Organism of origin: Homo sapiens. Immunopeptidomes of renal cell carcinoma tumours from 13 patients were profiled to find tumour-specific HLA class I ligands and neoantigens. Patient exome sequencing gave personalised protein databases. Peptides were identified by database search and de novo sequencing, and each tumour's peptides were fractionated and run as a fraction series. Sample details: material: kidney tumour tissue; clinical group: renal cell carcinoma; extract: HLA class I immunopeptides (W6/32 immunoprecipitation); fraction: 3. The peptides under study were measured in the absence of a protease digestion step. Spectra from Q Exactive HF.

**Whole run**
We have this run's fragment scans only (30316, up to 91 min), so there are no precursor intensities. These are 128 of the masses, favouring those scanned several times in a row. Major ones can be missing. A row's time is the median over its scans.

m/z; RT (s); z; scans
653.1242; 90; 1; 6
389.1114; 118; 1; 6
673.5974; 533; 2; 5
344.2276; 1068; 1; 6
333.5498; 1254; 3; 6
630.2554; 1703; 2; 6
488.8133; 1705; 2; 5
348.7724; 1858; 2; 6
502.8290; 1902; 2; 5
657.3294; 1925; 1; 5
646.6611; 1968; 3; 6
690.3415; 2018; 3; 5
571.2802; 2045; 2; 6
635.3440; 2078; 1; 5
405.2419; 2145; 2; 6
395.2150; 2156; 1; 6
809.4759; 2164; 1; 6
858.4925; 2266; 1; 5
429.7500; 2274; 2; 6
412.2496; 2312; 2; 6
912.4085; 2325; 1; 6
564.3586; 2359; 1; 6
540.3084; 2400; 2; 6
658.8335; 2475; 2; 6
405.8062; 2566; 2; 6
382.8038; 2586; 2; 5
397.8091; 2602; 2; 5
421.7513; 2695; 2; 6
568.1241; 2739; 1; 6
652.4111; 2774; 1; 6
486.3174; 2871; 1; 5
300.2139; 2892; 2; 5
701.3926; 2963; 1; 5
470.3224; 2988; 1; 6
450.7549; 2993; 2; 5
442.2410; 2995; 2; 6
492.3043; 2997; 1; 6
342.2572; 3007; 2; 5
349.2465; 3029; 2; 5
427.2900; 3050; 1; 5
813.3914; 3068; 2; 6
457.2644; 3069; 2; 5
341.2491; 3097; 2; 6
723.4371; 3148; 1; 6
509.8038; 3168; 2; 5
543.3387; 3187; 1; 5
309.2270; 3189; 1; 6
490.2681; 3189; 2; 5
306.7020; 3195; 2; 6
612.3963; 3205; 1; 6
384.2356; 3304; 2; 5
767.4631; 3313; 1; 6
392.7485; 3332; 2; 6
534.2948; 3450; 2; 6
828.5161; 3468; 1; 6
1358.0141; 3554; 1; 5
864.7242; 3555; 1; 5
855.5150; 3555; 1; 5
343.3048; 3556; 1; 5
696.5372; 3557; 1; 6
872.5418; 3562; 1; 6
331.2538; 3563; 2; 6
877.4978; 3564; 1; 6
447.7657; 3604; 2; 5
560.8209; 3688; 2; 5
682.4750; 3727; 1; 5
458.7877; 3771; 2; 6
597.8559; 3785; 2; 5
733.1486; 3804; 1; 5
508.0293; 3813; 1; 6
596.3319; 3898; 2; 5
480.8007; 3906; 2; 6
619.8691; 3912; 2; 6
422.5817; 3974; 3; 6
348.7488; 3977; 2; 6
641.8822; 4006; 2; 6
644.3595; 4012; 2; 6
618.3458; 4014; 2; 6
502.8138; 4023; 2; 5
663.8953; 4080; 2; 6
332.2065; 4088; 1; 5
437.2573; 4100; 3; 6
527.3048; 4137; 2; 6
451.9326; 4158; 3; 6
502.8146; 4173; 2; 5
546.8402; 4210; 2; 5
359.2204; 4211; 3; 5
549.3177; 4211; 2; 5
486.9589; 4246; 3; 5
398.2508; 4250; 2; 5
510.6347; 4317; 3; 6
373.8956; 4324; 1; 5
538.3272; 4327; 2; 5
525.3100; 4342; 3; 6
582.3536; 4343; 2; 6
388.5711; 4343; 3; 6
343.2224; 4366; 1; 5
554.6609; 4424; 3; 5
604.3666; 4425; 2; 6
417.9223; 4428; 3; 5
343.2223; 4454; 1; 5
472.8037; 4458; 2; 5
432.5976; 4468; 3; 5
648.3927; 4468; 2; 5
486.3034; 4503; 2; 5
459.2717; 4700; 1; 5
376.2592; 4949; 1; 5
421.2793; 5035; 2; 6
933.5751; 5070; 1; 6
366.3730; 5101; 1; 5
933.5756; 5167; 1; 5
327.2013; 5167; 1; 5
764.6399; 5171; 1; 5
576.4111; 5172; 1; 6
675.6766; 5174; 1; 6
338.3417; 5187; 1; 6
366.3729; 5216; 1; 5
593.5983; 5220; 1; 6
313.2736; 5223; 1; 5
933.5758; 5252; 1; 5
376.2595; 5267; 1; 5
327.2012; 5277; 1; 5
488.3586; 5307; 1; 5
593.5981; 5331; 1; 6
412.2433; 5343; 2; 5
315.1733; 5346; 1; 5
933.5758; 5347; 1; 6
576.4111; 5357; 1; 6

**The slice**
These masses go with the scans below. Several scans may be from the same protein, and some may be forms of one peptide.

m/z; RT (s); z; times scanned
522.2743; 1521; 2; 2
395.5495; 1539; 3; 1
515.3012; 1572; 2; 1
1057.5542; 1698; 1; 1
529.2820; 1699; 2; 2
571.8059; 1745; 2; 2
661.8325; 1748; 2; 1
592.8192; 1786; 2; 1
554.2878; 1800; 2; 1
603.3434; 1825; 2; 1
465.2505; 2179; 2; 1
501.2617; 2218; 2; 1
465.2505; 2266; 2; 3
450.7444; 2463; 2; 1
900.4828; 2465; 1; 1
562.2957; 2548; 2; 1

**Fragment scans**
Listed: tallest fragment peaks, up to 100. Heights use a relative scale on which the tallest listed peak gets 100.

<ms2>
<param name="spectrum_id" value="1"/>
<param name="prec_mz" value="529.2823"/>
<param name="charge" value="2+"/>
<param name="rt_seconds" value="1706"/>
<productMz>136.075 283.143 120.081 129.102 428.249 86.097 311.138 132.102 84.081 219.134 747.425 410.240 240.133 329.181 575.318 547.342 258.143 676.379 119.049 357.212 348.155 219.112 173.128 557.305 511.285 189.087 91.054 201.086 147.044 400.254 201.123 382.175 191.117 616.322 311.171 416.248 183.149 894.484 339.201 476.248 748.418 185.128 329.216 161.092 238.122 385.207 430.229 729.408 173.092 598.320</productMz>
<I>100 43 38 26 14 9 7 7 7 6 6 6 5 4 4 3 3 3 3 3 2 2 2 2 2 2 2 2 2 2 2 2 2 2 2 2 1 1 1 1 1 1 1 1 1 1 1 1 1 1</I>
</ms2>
Ions assigned: 132.10: y1 +L, 219.13: y2 +S, 547.34: y5 +KVT, 676.38: y6 +E, 747.43: y7 +A, 894.48: y8 +F, 311.14: b2 +YF, 382.18: b3 +A, 201.12: y2-H2O, 729.41: y7-H2O, 283.14: a2, 161.09: int(TS-CO), 173.09: int(AE-CO), 189.09: int(TS), 191.12: int(FA-CO), 201.09: int(AE), 219.11: int(FA), 240.13: int(EK-H2O), 258.14: int(EK), 311.17: int(AEK-H2O), 329.18: int(AEK), 329.22: int(KVT), 339.20: int(EKV-H2O), 348.16: int(FAE), 357.21: int(EKV), 416.25: int(KVTS), 428.25: int(AEKV), 476.25: int(FAEK), 84.08: imm. K-NH3, 86.10: imm. L/I, 120.08: imm. F, 136.08: imm. Y
First choice: YFAEKVTSL
Confidence: almost certain
Close rivals: n/a

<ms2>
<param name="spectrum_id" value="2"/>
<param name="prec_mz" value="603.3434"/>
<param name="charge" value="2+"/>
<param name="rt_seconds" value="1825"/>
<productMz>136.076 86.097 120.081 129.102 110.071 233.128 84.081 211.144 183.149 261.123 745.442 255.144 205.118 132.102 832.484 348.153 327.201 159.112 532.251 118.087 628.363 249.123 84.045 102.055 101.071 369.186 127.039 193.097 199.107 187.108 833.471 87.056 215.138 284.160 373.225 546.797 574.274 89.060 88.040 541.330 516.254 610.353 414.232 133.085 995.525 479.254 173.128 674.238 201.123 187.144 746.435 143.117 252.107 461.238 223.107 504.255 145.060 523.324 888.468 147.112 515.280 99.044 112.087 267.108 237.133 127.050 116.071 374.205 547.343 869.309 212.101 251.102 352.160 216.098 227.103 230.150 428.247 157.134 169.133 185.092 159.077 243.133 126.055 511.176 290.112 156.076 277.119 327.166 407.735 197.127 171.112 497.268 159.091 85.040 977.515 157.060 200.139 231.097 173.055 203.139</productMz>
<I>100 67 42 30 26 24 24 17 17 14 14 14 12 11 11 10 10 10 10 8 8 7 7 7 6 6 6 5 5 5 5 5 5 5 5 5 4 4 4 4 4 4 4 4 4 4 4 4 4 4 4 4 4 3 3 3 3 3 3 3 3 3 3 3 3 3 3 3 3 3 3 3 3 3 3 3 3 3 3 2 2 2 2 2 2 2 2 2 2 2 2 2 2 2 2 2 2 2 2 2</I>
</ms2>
Ions assigned: 118.09: y1 +V, 205.12: y2 +S, 547.34: y5 +KTL, 745.44: y7 +PT, 373.23: y7++, 832.48: y8 +S, 995.53: y9 +Y, 546.80: y10++ +P, 211.14: b2 +LP, 374.21: b3 +Y, 461.24: b4 +S, 888.47: b8, 187.11: y2-H2O, 407.74: y8-H2O++, 977.52: y9-H2O, 183.15: a2, 327.20: int(PTK), 348.15: int(PYS), 414.23: int(SPTK), 428.25: int(PTKT), 541.33: int(PTKTL), 628.36: int(PTKTLS), 84.08: imm. K-NH3, 86.10: imm. L/I, 136.08: imm. Y
First choice: LPYSPTKTLSV
Confidence: almost certain
Close rivals: n/a

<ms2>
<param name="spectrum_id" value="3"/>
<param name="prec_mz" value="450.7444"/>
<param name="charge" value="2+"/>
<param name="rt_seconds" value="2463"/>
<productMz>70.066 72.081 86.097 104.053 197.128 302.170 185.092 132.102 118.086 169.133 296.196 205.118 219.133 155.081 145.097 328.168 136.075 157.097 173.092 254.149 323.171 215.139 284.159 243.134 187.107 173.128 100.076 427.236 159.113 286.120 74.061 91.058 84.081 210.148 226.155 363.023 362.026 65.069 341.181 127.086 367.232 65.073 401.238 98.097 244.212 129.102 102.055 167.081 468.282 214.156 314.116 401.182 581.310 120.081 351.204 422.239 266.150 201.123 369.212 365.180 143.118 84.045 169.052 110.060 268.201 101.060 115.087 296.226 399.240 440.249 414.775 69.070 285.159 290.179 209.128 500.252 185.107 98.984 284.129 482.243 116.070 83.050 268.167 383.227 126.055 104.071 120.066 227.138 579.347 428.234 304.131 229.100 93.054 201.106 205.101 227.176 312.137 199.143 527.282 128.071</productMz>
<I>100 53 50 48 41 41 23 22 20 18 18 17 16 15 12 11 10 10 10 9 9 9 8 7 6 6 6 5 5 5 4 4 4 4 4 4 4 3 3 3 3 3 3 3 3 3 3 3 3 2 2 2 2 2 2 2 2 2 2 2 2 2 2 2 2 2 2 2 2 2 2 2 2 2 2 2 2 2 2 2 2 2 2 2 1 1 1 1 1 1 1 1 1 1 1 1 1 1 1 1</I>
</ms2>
Ions assigned: 118.09: y1 +V, 205.12: y2 +S, 302.17: y3 +P, 401.24: y4 +V, 173.09: b2 +AT, 304.13: b3 +M, 401.18: b4 +P, 500.25: b5 +V, 100.08: y1-H2O, 187.11: y2-H2O, 284.16: y3-H2O, 383.23: y4-H2O, 579.35: y6-H2O, 155.08: b2-H2O, 286.12: b3-H2O, 482.24: b5-H2O, 581.31: b6-H2O, 145.10: a2, 157.10: int(PS-CO), 167.08: int(PS-H2O), 169.13: int(PV-CO), 185.09: int(PS), 197.13: int(PV), 199.14: int(VV), 201.11: int(MP-CO), 229.10: int(MP), 296.20: int(PVV), 328.17: int(MPV), 427.24: int(MPVV), 70.07: imm. P, 72.08: imm. V, 74.06: imm. T, 104.05: imm. M
First choice: ATMPVVPSV
Confidence: almost certain
Close rivals: n/a

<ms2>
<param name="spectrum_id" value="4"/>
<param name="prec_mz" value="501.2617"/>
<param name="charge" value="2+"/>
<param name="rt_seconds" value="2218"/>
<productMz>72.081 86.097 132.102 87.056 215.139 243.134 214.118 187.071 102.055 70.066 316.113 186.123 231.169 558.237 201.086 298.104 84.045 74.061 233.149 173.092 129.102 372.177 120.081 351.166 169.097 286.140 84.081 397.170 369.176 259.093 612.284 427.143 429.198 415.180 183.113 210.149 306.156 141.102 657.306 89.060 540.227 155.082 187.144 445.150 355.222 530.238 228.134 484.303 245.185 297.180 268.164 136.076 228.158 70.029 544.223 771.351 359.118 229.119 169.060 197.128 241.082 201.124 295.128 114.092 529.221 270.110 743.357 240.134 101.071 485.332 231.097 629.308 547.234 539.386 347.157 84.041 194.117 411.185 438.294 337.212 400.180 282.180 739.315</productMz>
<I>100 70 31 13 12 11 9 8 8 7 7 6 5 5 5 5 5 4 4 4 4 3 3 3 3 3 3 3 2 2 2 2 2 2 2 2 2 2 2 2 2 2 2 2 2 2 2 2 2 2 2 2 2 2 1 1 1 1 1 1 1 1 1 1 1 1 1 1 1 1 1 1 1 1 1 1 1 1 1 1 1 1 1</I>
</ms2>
Ions assigned: 132.10: y1 +L, 231.17: y2 +V, 243.13: b2 +LE, 372.18: b3 +E, 429.20: b4 +G, 558.24: b5 +E, 657.31: b6 +V, 771.35: b7 +N, 114.09: y1-H2O, 411.19: b4-H2O, 540.23: b5-H2O, 215.14: a2, 743.36: a7, 169.06: int(EG-H2O), 186.12: int(VN-CO), 187.07: int(EG), 201.12: int(EV-CO), 214.12: int(VN), 229.12: int(EV), 231.10: int(EE-CO), 241.08: int(EE-H2O), 259.09: int(EE), 286.14: int(GEV), 298.10: int(EEG-H2O), 316.11: int(EEG), 400.18: int(GEVN), 415.18: int(EGEV), 72.08: imm. V, 84.05: imm. E-H2O, 86.10: imm. L/I, 87.06: imm. N, 102.06: imm. E
First choice: LEEGEVNVL
Confidence: almost certain
Close rivals: n/a

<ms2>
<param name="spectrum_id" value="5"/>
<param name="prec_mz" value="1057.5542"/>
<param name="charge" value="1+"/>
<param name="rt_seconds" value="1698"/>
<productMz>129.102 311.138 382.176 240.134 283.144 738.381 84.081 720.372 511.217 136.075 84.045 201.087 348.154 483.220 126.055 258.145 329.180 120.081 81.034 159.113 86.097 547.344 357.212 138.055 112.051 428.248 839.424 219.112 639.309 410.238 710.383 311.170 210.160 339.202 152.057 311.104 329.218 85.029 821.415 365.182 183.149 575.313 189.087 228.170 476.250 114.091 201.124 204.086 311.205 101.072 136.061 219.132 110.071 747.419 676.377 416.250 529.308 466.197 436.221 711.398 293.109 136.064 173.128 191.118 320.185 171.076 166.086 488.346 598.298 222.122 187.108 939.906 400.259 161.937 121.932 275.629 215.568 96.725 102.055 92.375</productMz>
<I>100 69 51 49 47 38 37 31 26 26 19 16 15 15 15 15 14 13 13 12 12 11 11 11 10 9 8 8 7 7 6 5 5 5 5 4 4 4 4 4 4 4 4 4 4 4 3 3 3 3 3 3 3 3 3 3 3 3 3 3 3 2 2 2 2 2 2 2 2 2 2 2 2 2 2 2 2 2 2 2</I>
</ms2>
Same neutral mass as scan 1, in a different charge state and at about the same time. Recurring here: that scan's b2, b3, y2, y5, y6 and y7.
Ions assigned: 219.13: y2 +SL, 320.19: y3 +T, 547.34: y5 +KV, 676.38: y6 +E, 747.42: y7 +A, 311.14: b2 +YF, 382.18: b3 +A, 511.22: b4 +E, 639.31: b5 +K, 738.38: b6 +V, 839.42: b7 +T, 114.09: y1-H2O, 201.12: y2-H2O, 720.37: b6-H2O, 821.42: b7-H2O, 283.14: a2, 483.22: a4, 710.38: a6, 171.08: int(TS-H2O), 189.09: int(TS), 191.12: int(FA-CO), 201.09: int(AE), 219.11: int(FA), 228.17: int(KV), 240.13: int(EK-H2O), 258.15: int(EK), 311.17: int(AEK-H2O), 311.21: int(KVT-H2O), 329.18: int(AEK), 329.22: int(KVT), 339.20: int(EKV-H2O), 348.15: int(FAE), 357.21: int(EKV), 416.25: int(KVTS), 428.25: int(AEKV), 476.25: int(FAEK), 84.05: imm. E-H2O, 84.08: imm. K-NH3, 86.10: imm. L/I, 102.06: imm. E, 120.08: imm. F, 136.08: imm. Y
First choice: YFAEKVTSL
Confidence: almost certain
Close rivals: n/a

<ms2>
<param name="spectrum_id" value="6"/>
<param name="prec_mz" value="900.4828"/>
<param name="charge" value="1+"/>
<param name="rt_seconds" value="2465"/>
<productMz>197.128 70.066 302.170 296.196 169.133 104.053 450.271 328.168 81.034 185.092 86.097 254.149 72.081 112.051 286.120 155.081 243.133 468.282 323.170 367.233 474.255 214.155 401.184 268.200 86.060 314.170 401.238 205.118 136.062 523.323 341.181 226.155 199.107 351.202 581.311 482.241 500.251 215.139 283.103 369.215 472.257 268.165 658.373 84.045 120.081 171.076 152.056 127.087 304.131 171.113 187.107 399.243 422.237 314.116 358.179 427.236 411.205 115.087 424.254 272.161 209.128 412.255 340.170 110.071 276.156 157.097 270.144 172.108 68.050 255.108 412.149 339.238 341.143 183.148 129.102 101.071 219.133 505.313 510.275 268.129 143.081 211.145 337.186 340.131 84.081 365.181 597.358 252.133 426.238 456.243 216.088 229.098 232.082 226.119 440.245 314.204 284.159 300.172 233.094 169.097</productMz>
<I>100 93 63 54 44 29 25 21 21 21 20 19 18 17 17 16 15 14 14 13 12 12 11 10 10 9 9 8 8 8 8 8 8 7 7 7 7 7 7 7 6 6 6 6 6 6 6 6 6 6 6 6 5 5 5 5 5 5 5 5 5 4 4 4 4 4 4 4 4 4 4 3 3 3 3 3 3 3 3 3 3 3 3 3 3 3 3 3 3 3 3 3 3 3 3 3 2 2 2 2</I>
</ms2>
The same neutral mass as scan 3, in a different charge state and at about the same time. Shared peaks include that scan's b3, b4, b5, y2, y3 and y4.
Ions assigned: 205.12: y2 +SV, 302.17: y3 +P, 401.24: y4 +V, 597.36: y6 +PV, 304.13: b3 +ATM, 401.18: b4 +P, 500.25: b5 +V, 187.11: y2-H2O, 284.16: y3-H2O, 482.24: b5-H2O, 581.31: b6-H2O, 472.26: a5, 296.20: int(PVV), 328.17: int(MPV), 427.24: int(MPVV), 70.07: imm. P, 72.08: imm. V, 104.05: imm. M
First choice: ATMPVVPSV
Confidence: almost certain
Close rivals: n/a

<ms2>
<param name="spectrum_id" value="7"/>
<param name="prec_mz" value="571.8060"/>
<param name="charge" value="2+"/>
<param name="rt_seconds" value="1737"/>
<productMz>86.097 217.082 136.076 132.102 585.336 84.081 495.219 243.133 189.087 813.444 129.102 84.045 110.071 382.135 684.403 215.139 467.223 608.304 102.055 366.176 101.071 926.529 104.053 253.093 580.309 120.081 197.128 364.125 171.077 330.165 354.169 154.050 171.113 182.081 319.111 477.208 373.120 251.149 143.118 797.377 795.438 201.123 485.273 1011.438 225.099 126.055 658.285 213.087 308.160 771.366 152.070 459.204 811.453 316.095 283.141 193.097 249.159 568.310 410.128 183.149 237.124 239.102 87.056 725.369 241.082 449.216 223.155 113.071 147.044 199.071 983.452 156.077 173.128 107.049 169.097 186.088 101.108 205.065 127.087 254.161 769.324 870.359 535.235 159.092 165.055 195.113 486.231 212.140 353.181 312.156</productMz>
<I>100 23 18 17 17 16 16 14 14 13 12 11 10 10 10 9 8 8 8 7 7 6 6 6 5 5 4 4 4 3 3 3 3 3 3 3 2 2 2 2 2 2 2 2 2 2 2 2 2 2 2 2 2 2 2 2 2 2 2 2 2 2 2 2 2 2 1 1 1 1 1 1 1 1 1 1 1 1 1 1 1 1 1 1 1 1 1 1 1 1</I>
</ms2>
Ions assigned: 132.10: y1 +L, 585.34: y5, 684.40: y6 +V, 813.44: y7 +E, 926.53: y8 +I, 217.08: b2 +SE, 330.17: b3 +I, 459.20: b4 +E, 568.31: y5-NH3, 795.44: y7-H2O, 199.07: b2-H2O, 312.16: b3-H2O, 189.09: a2, 197.13: int(VP), 215.14: int(EI-CO), 243.13: int(EI), 254.16: int(PR), 84.05: imm. E-H2O, 86.10: imm. L/I, 102.06: imm. E
First choice: SEIEVPREAL
Confidence: almost certain
Close rivals: n/a

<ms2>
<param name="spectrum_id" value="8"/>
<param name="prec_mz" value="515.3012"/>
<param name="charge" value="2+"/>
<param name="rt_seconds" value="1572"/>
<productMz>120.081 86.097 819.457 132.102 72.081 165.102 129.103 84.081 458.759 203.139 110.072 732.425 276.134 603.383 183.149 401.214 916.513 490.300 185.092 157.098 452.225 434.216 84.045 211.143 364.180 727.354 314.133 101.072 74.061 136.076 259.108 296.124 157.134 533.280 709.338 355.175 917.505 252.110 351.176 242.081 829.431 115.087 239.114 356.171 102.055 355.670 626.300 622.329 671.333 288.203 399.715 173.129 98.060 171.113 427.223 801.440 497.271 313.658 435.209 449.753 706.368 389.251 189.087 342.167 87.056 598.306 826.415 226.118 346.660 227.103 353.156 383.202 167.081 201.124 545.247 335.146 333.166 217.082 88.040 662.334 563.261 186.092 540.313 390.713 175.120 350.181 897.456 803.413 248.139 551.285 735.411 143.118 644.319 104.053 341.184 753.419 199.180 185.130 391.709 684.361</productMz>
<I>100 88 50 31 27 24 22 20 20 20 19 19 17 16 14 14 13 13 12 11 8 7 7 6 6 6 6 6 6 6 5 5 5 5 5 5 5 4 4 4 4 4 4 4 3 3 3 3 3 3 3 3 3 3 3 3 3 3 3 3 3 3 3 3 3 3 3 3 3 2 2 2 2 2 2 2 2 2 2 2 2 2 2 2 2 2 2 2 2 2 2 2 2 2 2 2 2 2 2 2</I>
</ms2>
Ions assigned: 132.10: y1 +I, 389.25: y3 +RT, 490.30: y4 +T, 603.38: y5 +I, 732.43: y6 +E, 819.46: y7 +S, 916.51: y8 +P, 458.76: y8++, 211.14: b2 +LP, 427.22: b4 +SE, 449.75: b8++, 801.44: y7-H2O, 390.71: b7-NH3++, 183.15: a2, 296.12: int(PSE-H2O), 314.13: int(PSE), 74.06: imm. T, 84.05: imm. E-H2O, 86.10: imm. L/I, 102.06: imm. E
First choice: LPSEITRTI
Confidence: almost certain
Close rivals: n/a

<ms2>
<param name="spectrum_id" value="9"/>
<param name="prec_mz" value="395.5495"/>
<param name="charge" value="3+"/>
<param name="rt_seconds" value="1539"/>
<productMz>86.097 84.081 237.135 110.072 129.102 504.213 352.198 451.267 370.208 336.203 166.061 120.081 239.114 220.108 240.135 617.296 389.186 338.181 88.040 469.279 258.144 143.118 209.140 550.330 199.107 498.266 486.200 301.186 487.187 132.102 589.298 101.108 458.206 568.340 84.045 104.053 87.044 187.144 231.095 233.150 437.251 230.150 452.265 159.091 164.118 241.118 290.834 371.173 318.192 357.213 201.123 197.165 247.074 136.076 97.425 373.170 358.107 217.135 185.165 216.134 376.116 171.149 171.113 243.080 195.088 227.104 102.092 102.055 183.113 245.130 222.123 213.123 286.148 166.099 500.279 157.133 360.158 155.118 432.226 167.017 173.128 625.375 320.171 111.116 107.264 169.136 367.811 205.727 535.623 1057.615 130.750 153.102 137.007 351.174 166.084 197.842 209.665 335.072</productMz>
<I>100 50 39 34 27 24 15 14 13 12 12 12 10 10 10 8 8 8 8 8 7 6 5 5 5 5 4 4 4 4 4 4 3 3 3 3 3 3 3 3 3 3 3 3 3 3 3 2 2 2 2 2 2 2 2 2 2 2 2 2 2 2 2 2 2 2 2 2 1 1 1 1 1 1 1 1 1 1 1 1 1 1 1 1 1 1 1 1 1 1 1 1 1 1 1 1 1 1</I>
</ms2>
Ions assigned: 132.10: y1 +L, 233.15: y2 +T, 370.21: y3 +H, 469.28: y4 +V, 568.34: y5 +V, 258.14: b2 +KE, 389.19: b3 +M, 504.21: b4 +D, 617.30: b5 +I, 352.20: y3-H2O, 451.27: y4-H2O, 550.33: y5-H2O, 240.14: b2-H2O, 241.12: b2-NH3, 371.17: b3-H2O, 486.20: b4-H2O, 487.19: b4-NH3, 101.11: a1, 230.15: a2, 589.30: a5, 209.14: int(VH-CO), 237.14: int(VH), 239.11: int(HT), 247.07: int(MD), 320.17: int(VHT-H2O), 336.20: int(VVH), 338.18: int(VHT), 358.11: int(EMD-H2O), 360.16: int(MDI), 376.12: int(EMD), 437.25: int(VVHT), 84.05: imm. E-H2O, 84.08: imm. K-NH3, 86.10: imm. L/I, 88.04: imm. D, 102.06: imm. E, 104.05: imm. M, 110.07: imm. H
First choice: KEMDIVVHTL
Confidence: almost certain
Close rivals: n/a

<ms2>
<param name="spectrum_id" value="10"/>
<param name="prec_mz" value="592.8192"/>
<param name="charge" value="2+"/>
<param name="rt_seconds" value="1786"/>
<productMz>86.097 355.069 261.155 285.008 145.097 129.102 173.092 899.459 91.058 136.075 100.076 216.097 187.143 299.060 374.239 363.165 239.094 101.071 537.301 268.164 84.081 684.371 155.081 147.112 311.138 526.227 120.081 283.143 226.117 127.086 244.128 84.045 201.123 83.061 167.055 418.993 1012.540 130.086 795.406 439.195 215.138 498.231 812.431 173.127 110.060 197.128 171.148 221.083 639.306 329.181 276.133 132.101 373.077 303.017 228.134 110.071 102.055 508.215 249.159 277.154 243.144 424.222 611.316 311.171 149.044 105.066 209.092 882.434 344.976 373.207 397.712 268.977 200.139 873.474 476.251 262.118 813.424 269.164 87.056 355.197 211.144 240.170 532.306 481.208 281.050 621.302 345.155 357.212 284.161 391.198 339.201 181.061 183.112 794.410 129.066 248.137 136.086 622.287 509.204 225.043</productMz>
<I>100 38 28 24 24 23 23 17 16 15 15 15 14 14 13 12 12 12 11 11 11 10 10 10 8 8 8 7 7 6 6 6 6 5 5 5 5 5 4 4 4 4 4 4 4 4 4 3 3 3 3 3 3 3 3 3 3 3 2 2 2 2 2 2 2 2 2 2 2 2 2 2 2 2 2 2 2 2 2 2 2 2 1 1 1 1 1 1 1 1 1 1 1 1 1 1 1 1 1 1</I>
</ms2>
Ions assigned: 147.11: y1 +K, 261.16: y2 +N, 374.24: y3 +I, 537.30: y4 +Y, 684.37: y5 +F, 812.43: y6 +Q, 899.46: y7 +S, 1012.54: y8 +L, 173.09: b2 +AT, 373.21: b4 +LS, 129.10: y1-H2O, 130.09: y1-NH3, 243.14: y2-H2O, 244.13: y2-NH3, 357.21: y3-NH3, 795.41: y6-NH3, 882.43: y7-NH3, 155.08: b2-H2O, 268.16: b3-H2O, 355.20: b4-H2O, 145.10: a2, 173.13: int(LS-CO), 183.11: int(LS-H2O), 187.14: int(TL-CO), 197.13: int(TL-H2O), 200.14: int(IN-CO), 201.12: int(LS), 215.14: int(TL), 216.10: int(SQ), 228.13: int(IN), 248.14: int(QF-CO), 249.16: int(YI-CO), 276.13: int(QF), 277.15: int(YI), 283.14: int(FY-CO), 311.14: int(FY), 311.17: int(LSQ-H2O), 329.18: int(LSQ), 345.16: int(SQF-H2O), 363.17: int(SQF), 391.20: int(YIN), 424.22: int(FYI), 439.20: int(QFY), 476.25: int(LSQF), 526.23: int(SQFY), 84.05: imm. Q-NH3, 84.08: imm. K-NH3, 86.10: imm. L/I, 87.06: imm. N, 101.07: imm. Q, 120.08: imm. F, 136.08: imm. Y
First choice: ATLSQFYINK
Confidence: almost certain
Close rivals: n/a

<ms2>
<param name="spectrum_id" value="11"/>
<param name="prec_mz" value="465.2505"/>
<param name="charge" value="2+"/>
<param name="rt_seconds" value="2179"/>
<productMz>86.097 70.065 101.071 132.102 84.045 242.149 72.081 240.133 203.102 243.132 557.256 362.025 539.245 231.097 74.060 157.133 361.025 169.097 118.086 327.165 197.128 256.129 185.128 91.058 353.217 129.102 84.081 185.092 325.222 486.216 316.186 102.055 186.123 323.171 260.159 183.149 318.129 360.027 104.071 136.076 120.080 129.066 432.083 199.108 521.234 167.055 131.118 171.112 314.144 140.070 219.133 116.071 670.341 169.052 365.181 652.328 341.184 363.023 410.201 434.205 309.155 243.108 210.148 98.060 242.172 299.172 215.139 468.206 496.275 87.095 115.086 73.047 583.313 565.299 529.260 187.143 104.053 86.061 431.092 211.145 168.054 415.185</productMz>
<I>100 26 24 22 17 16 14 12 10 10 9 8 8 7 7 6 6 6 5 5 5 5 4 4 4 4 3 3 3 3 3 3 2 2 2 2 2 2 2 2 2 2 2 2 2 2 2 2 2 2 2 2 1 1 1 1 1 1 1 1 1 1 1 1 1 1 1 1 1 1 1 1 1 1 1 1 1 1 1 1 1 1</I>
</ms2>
Ions assigned: 132.10: y1 +L, 260.16: y2 +Q, 231.10: b2 +TE, 318.13: b3 +S, 415.19: b4 +P, 486.22: b5 +A, 557.26: b6 +A, 670.34: b7 +L, 242.15: y2-H2O, 243.13: y2-NH3, 468.21: b5-H2O, 539.25: b6-H2O, 652.33: b7-H2O, 74.06: a1, 203.10: a2, 529.26: a6, 157.13: int(AL-CO), 169.10: int(PA), 185.09: int(SP), 185.13: int(AL), 240.13: int(PAA), 256.13: int(SPA), 327.17: int(SPAA), 353.22: int(PAAL), 70.07: imm. P, 84.05: imm. E-H2O, 86.10: imm. L/I, 101.07: imm. Q, 102.06: imm. E
First choice: TESPAALQL
Confidence: almost certain
Close rivals: n/a

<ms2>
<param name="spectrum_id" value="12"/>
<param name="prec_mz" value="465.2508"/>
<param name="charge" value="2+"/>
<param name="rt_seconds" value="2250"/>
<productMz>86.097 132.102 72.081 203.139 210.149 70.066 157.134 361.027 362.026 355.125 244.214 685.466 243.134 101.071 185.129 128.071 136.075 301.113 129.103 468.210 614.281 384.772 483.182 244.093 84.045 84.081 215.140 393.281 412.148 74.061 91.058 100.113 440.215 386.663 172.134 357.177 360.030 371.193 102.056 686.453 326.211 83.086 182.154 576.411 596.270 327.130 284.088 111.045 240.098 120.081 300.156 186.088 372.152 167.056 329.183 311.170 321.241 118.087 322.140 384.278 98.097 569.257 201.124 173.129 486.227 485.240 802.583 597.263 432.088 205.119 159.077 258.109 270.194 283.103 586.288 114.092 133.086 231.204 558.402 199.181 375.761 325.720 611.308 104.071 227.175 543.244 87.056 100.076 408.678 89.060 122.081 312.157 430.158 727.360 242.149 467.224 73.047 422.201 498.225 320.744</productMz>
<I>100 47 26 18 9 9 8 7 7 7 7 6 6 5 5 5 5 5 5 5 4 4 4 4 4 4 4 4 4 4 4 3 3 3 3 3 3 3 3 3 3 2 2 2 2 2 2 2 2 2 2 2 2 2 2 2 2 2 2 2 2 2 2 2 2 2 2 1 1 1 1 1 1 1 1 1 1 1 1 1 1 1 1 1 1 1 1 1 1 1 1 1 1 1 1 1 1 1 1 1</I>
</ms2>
Ions assigned: 132.10: y1 +L, 203.14: y2 +A, 243.13: b2 +LE, 371.19: b3 +Q, 543.24: b5 +GD, 614.28: b6 +A, 727.36: b7 +L, 114.09: y1-H2O, 185.13: y2-H2O, 596.27: b6-H2O, 215.14: a2, 586.29: a6, 186.09: int(QG), 240.10: int(EQ-H2O), 244.09: int(GDA), 258.11: int(EQ), 300.16: int(DAL), 301.11: int(QGD), 357.18: int(GDAL), 372.15: int(QGDA), 430.16: int(EQGD), 84.05: imm. E-H2O, 86.10: imm. L/I, 101.07: imm. Q, 102.06: imm. E
First choice: LEQGDALAL
Confidence: highly likely
Close rivals: n/a

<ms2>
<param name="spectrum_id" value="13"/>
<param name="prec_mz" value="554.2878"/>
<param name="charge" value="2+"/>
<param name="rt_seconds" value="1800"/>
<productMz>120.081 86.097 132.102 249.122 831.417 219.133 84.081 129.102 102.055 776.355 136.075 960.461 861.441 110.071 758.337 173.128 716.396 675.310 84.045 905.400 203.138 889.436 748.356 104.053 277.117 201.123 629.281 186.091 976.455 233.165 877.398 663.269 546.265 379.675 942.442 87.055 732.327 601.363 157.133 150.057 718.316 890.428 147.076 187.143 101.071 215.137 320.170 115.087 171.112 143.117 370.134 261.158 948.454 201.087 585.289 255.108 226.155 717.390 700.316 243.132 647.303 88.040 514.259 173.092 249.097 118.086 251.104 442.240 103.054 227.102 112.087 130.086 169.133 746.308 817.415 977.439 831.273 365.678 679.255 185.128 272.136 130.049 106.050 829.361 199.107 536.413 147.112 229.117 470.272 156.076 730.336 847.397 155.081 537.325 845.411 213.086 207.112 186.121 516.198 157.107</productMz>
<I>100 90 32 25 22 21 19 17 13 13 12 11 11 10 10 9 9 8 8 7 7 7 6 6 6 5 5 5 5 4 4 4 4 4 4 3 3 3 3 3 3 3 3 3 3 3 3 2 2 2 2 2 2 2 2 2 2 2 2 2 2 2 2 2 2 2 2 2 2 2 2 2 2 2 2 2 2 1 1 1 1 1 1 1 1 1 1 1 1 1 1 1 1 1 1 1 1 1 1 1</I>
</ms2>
Ions assigned: 132.10: y1 +L, 219.13: y2 +S, 320.17: b2 +RY, 546.27: b4 +PE, 675.31: b5 +E, 776.36: b6 +T, 889.44: b7 +L, 201.12: y2-H2O, 379.68: b6-H2O++, 748.36: a6, 861.44: a7, 84.05: imm. E-H2O, 86.10: imm. L/I, 102.06: imm. E, 112.09: imm. R-NH3, 136.08: imm. Y
First choice: RYPEETLSL
Confidence: almost certain
Close rivals: n/a

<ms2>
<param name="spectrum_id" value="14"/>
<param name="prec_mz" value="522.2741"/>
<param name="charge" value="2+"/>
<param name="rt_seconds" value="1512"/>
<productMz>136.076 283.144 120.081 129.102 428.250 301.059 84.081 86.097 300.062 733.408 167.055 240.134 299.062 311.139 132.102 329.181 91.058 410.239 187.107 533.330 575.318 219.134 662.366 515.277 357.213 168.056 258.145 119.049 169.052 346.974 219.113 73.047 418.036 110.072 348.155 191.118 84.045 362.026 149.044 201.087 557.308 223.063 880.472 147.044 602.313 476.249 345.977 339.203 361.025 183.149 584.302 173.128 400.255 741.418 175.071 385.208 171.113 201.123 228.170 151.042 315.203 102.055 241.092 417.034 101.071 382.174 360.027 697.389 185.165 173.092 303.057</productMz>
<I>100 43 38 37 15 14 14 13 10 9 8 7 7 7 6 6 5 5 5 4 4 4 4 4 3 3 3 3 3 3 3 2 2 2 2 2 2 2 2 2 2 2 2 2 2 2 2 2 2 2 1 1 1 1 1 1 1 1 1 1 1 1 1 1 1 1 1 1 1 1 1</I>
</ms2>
Ions assigned: 132.10: y1 +L, 219.13: y2 +S, 533.33: y5 +KVS, 662.37: y6 +E, 733.41: y7 +A, 880.47: y8 +F, 311.14: b2 +YF, 382.17: b3 +A, 201.12: y2-H2O, 283.14: a2, 173.09: int(AE-CO), 175.07: int(SS), 187.11: int(VS), 191.12: int(FA-CO), 201.09: int(AE), 219.11: int(FA), 228.17: int(KV), 240.13: int(EK-H2O), 258.15: int(EK), 315.20: int(KVS), 329.18: int(AEK), 339.20: int(EKV-H2O), 348.16: int(FAE), 357.21: int(EKV), 428.25: int(AEKV), 476.25: int(FAEK), 84.05: imm. E-H2O, 84.08: imm. K-NH3, 86.10: imm. L/I, 102.06: imm. E, 120.08: imm. F, 136.08: imm. Y
First choice: YFAEKVSSL
Confidence: almost certain
Close rivals: n/a

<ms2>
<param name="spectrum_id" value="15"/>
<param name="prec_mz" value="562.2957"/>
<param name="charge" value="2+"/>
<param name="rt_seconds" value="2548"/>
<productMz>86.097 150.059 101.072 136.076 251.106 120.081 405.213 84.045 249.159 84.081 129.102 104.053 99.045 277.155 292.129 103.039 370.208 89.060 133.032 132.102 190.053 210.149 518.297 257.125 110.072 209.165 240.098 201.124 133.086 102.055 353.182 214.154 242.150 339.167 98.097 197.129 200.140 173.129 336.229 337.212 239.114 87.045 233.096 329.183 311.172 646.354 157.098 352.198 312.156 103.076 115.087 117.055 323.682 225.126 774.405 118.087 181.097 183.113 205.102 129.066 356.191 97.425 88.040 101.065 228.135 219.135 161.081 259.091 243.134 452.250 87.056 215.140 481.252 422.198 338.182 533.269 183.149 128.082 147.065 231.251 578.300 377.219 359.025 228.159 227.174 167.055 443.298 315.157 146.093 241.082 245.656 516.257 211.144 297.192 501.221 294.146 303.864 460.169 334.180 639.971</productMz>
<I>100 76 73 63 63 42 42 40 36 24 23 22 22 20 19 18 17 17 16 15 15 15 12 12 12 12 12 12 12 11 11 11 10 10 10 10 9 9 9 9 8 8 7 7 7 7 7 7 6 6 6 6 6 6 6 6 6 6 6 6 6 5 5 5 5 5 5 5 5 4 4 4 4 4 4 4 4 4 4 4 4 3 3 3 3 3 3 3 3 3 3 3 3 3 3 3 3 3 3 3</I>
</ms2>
Ions assigned: 150.06: y1 +M, 251.11: y2 +T, 277.16: b2 +LY, 405.21: b3 +Q, 518.30: b4 +I, 646.35: b5 +Q, 233.10: y2-H2O, 249.16: a2, 377.22: a3, 311.17: int(QVT-H2O), 329.18: int(QVT), 356.19: int(QQV), 370.21: int(QIQ), 533.27: int(YQIQ), 84.05: imm. Q-NH3, 86.10: imm. L/I, 101.07: imm. Q, 104.05: imm. M, 136.08: imm. Y
First choice: LYQIQQVTM
Confidence: almost certain
Close rivals: n/a

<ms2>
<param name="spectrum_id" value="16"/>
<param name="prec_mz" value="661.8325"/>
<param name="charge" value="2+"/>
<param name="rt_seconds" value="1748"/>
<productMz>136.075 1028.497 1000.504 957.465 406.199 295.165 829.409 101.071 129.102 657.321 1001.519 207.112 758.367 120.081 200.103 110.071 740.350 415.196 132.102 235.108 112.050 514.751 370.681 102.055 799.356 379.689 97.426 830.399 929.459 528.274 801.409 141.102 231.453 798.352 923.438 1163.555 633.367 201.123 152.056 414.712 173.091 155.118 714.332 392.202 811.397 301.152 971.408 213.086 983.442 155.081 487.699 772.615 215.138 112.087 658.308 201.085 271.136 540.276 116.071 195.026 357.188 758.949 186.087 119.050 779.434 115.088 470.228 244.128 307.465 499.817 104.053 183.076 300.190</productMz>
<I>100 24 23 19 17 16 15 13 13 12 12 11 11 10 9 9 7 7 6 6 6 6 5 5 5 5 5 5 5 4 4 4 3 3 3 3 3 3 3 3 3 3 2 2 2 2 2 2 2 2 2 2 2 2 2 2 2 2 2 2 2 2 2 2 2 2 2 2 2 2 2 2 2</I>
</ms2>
Ions assigned: 132.10: y1 +L, 295.17: y2 +Y, 415.20: b3 +REE, 528.27: b4 +I, 657.32: b5 +E, 758.37: b6 +T, 379.69: b6++, 829.41: b7 +A, 957.47: b8 +Q, 1028.50: b9 +A, 514.75: b9++, 740.35: b6-H2O, 370.68: b6-H2O++, 811.40: b7-H2O, 406.20: b7-H2O++, 470.23: b8-H2O++, 801.41: a7, 1000.50: a9, 155.08: int(TA-H2O), 173.09: int(TA), 200.10: int(AQ), 207.11: int(AY-CO), 235.11: int(AY), 301.15: int(TAQ), 101.07: imm. Q, 102.06: imm. E, 112.09: imm. R-NH3, 136.08: imm. Y
First choice: REEIETAQAYL
Confidence: almost certain
Close rivals: n/a

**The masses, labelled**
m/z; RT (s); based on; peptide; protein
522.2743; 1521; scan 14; YFAEKVSSL; CRIP2
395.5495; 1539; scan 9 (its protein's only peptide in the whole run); KEMDIVVHTL; VPS26B (rests on one peptide)
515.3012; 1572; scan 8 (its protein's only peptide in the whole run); LPSEITRTI; PHRF1 (rests on one peptide)
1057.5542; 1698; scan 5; YFAEKVTSL; CRIP2
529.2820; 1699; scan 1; YFAEKVTSL; CRIP2
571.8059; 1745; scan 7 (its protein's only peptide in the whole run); SEIEVPREAL; REC8 (rests on one peptide)
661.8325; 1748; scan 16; REEIETAQAYL; KIFBP
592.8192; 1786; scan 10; ATLSQFYINK; KIFBP
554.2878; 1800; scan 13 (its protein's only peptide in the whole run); RYPEETLSL; PRKDC (rests on one peptide)
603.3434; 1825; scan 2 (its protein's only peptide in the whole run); LPYSPTKTLSV; GARNL3 (rests on one peptide)
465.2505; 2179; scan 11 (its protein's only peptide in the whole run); TESPAALQL; STOM (rests on one peptide)
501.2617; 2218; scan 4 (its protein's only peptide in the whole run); LEEGEVNVL; TRIM22 (rests on one peptide)
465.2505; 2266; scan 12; LEQGDALAL; IQGAP1
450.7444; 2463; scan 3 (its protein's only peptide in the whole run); ATMPVVPSV; SH3GLB2 (rests on one peptide)
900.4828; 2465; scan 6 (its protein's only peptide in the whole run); ATMPVVPSV; SH3GLB2 (rests on one peptide)
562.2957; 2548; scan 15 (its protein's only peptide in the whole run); LYQIQQVTM; NFYC (rests on one peptide)

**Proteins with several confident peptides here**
- Scans 1, 5 and 14: 2 peptides of Cysteine-rich protein 2 (CRIP2, P52943). These scans cover residues 13-21 and 134-142 of its 208 residues.
- Scans 10 and 16: 2 peptides of KIF-binding protein (KIFBP, Q96EK5). These scans cover residues 152-162 and 254-263 of its 621 residues.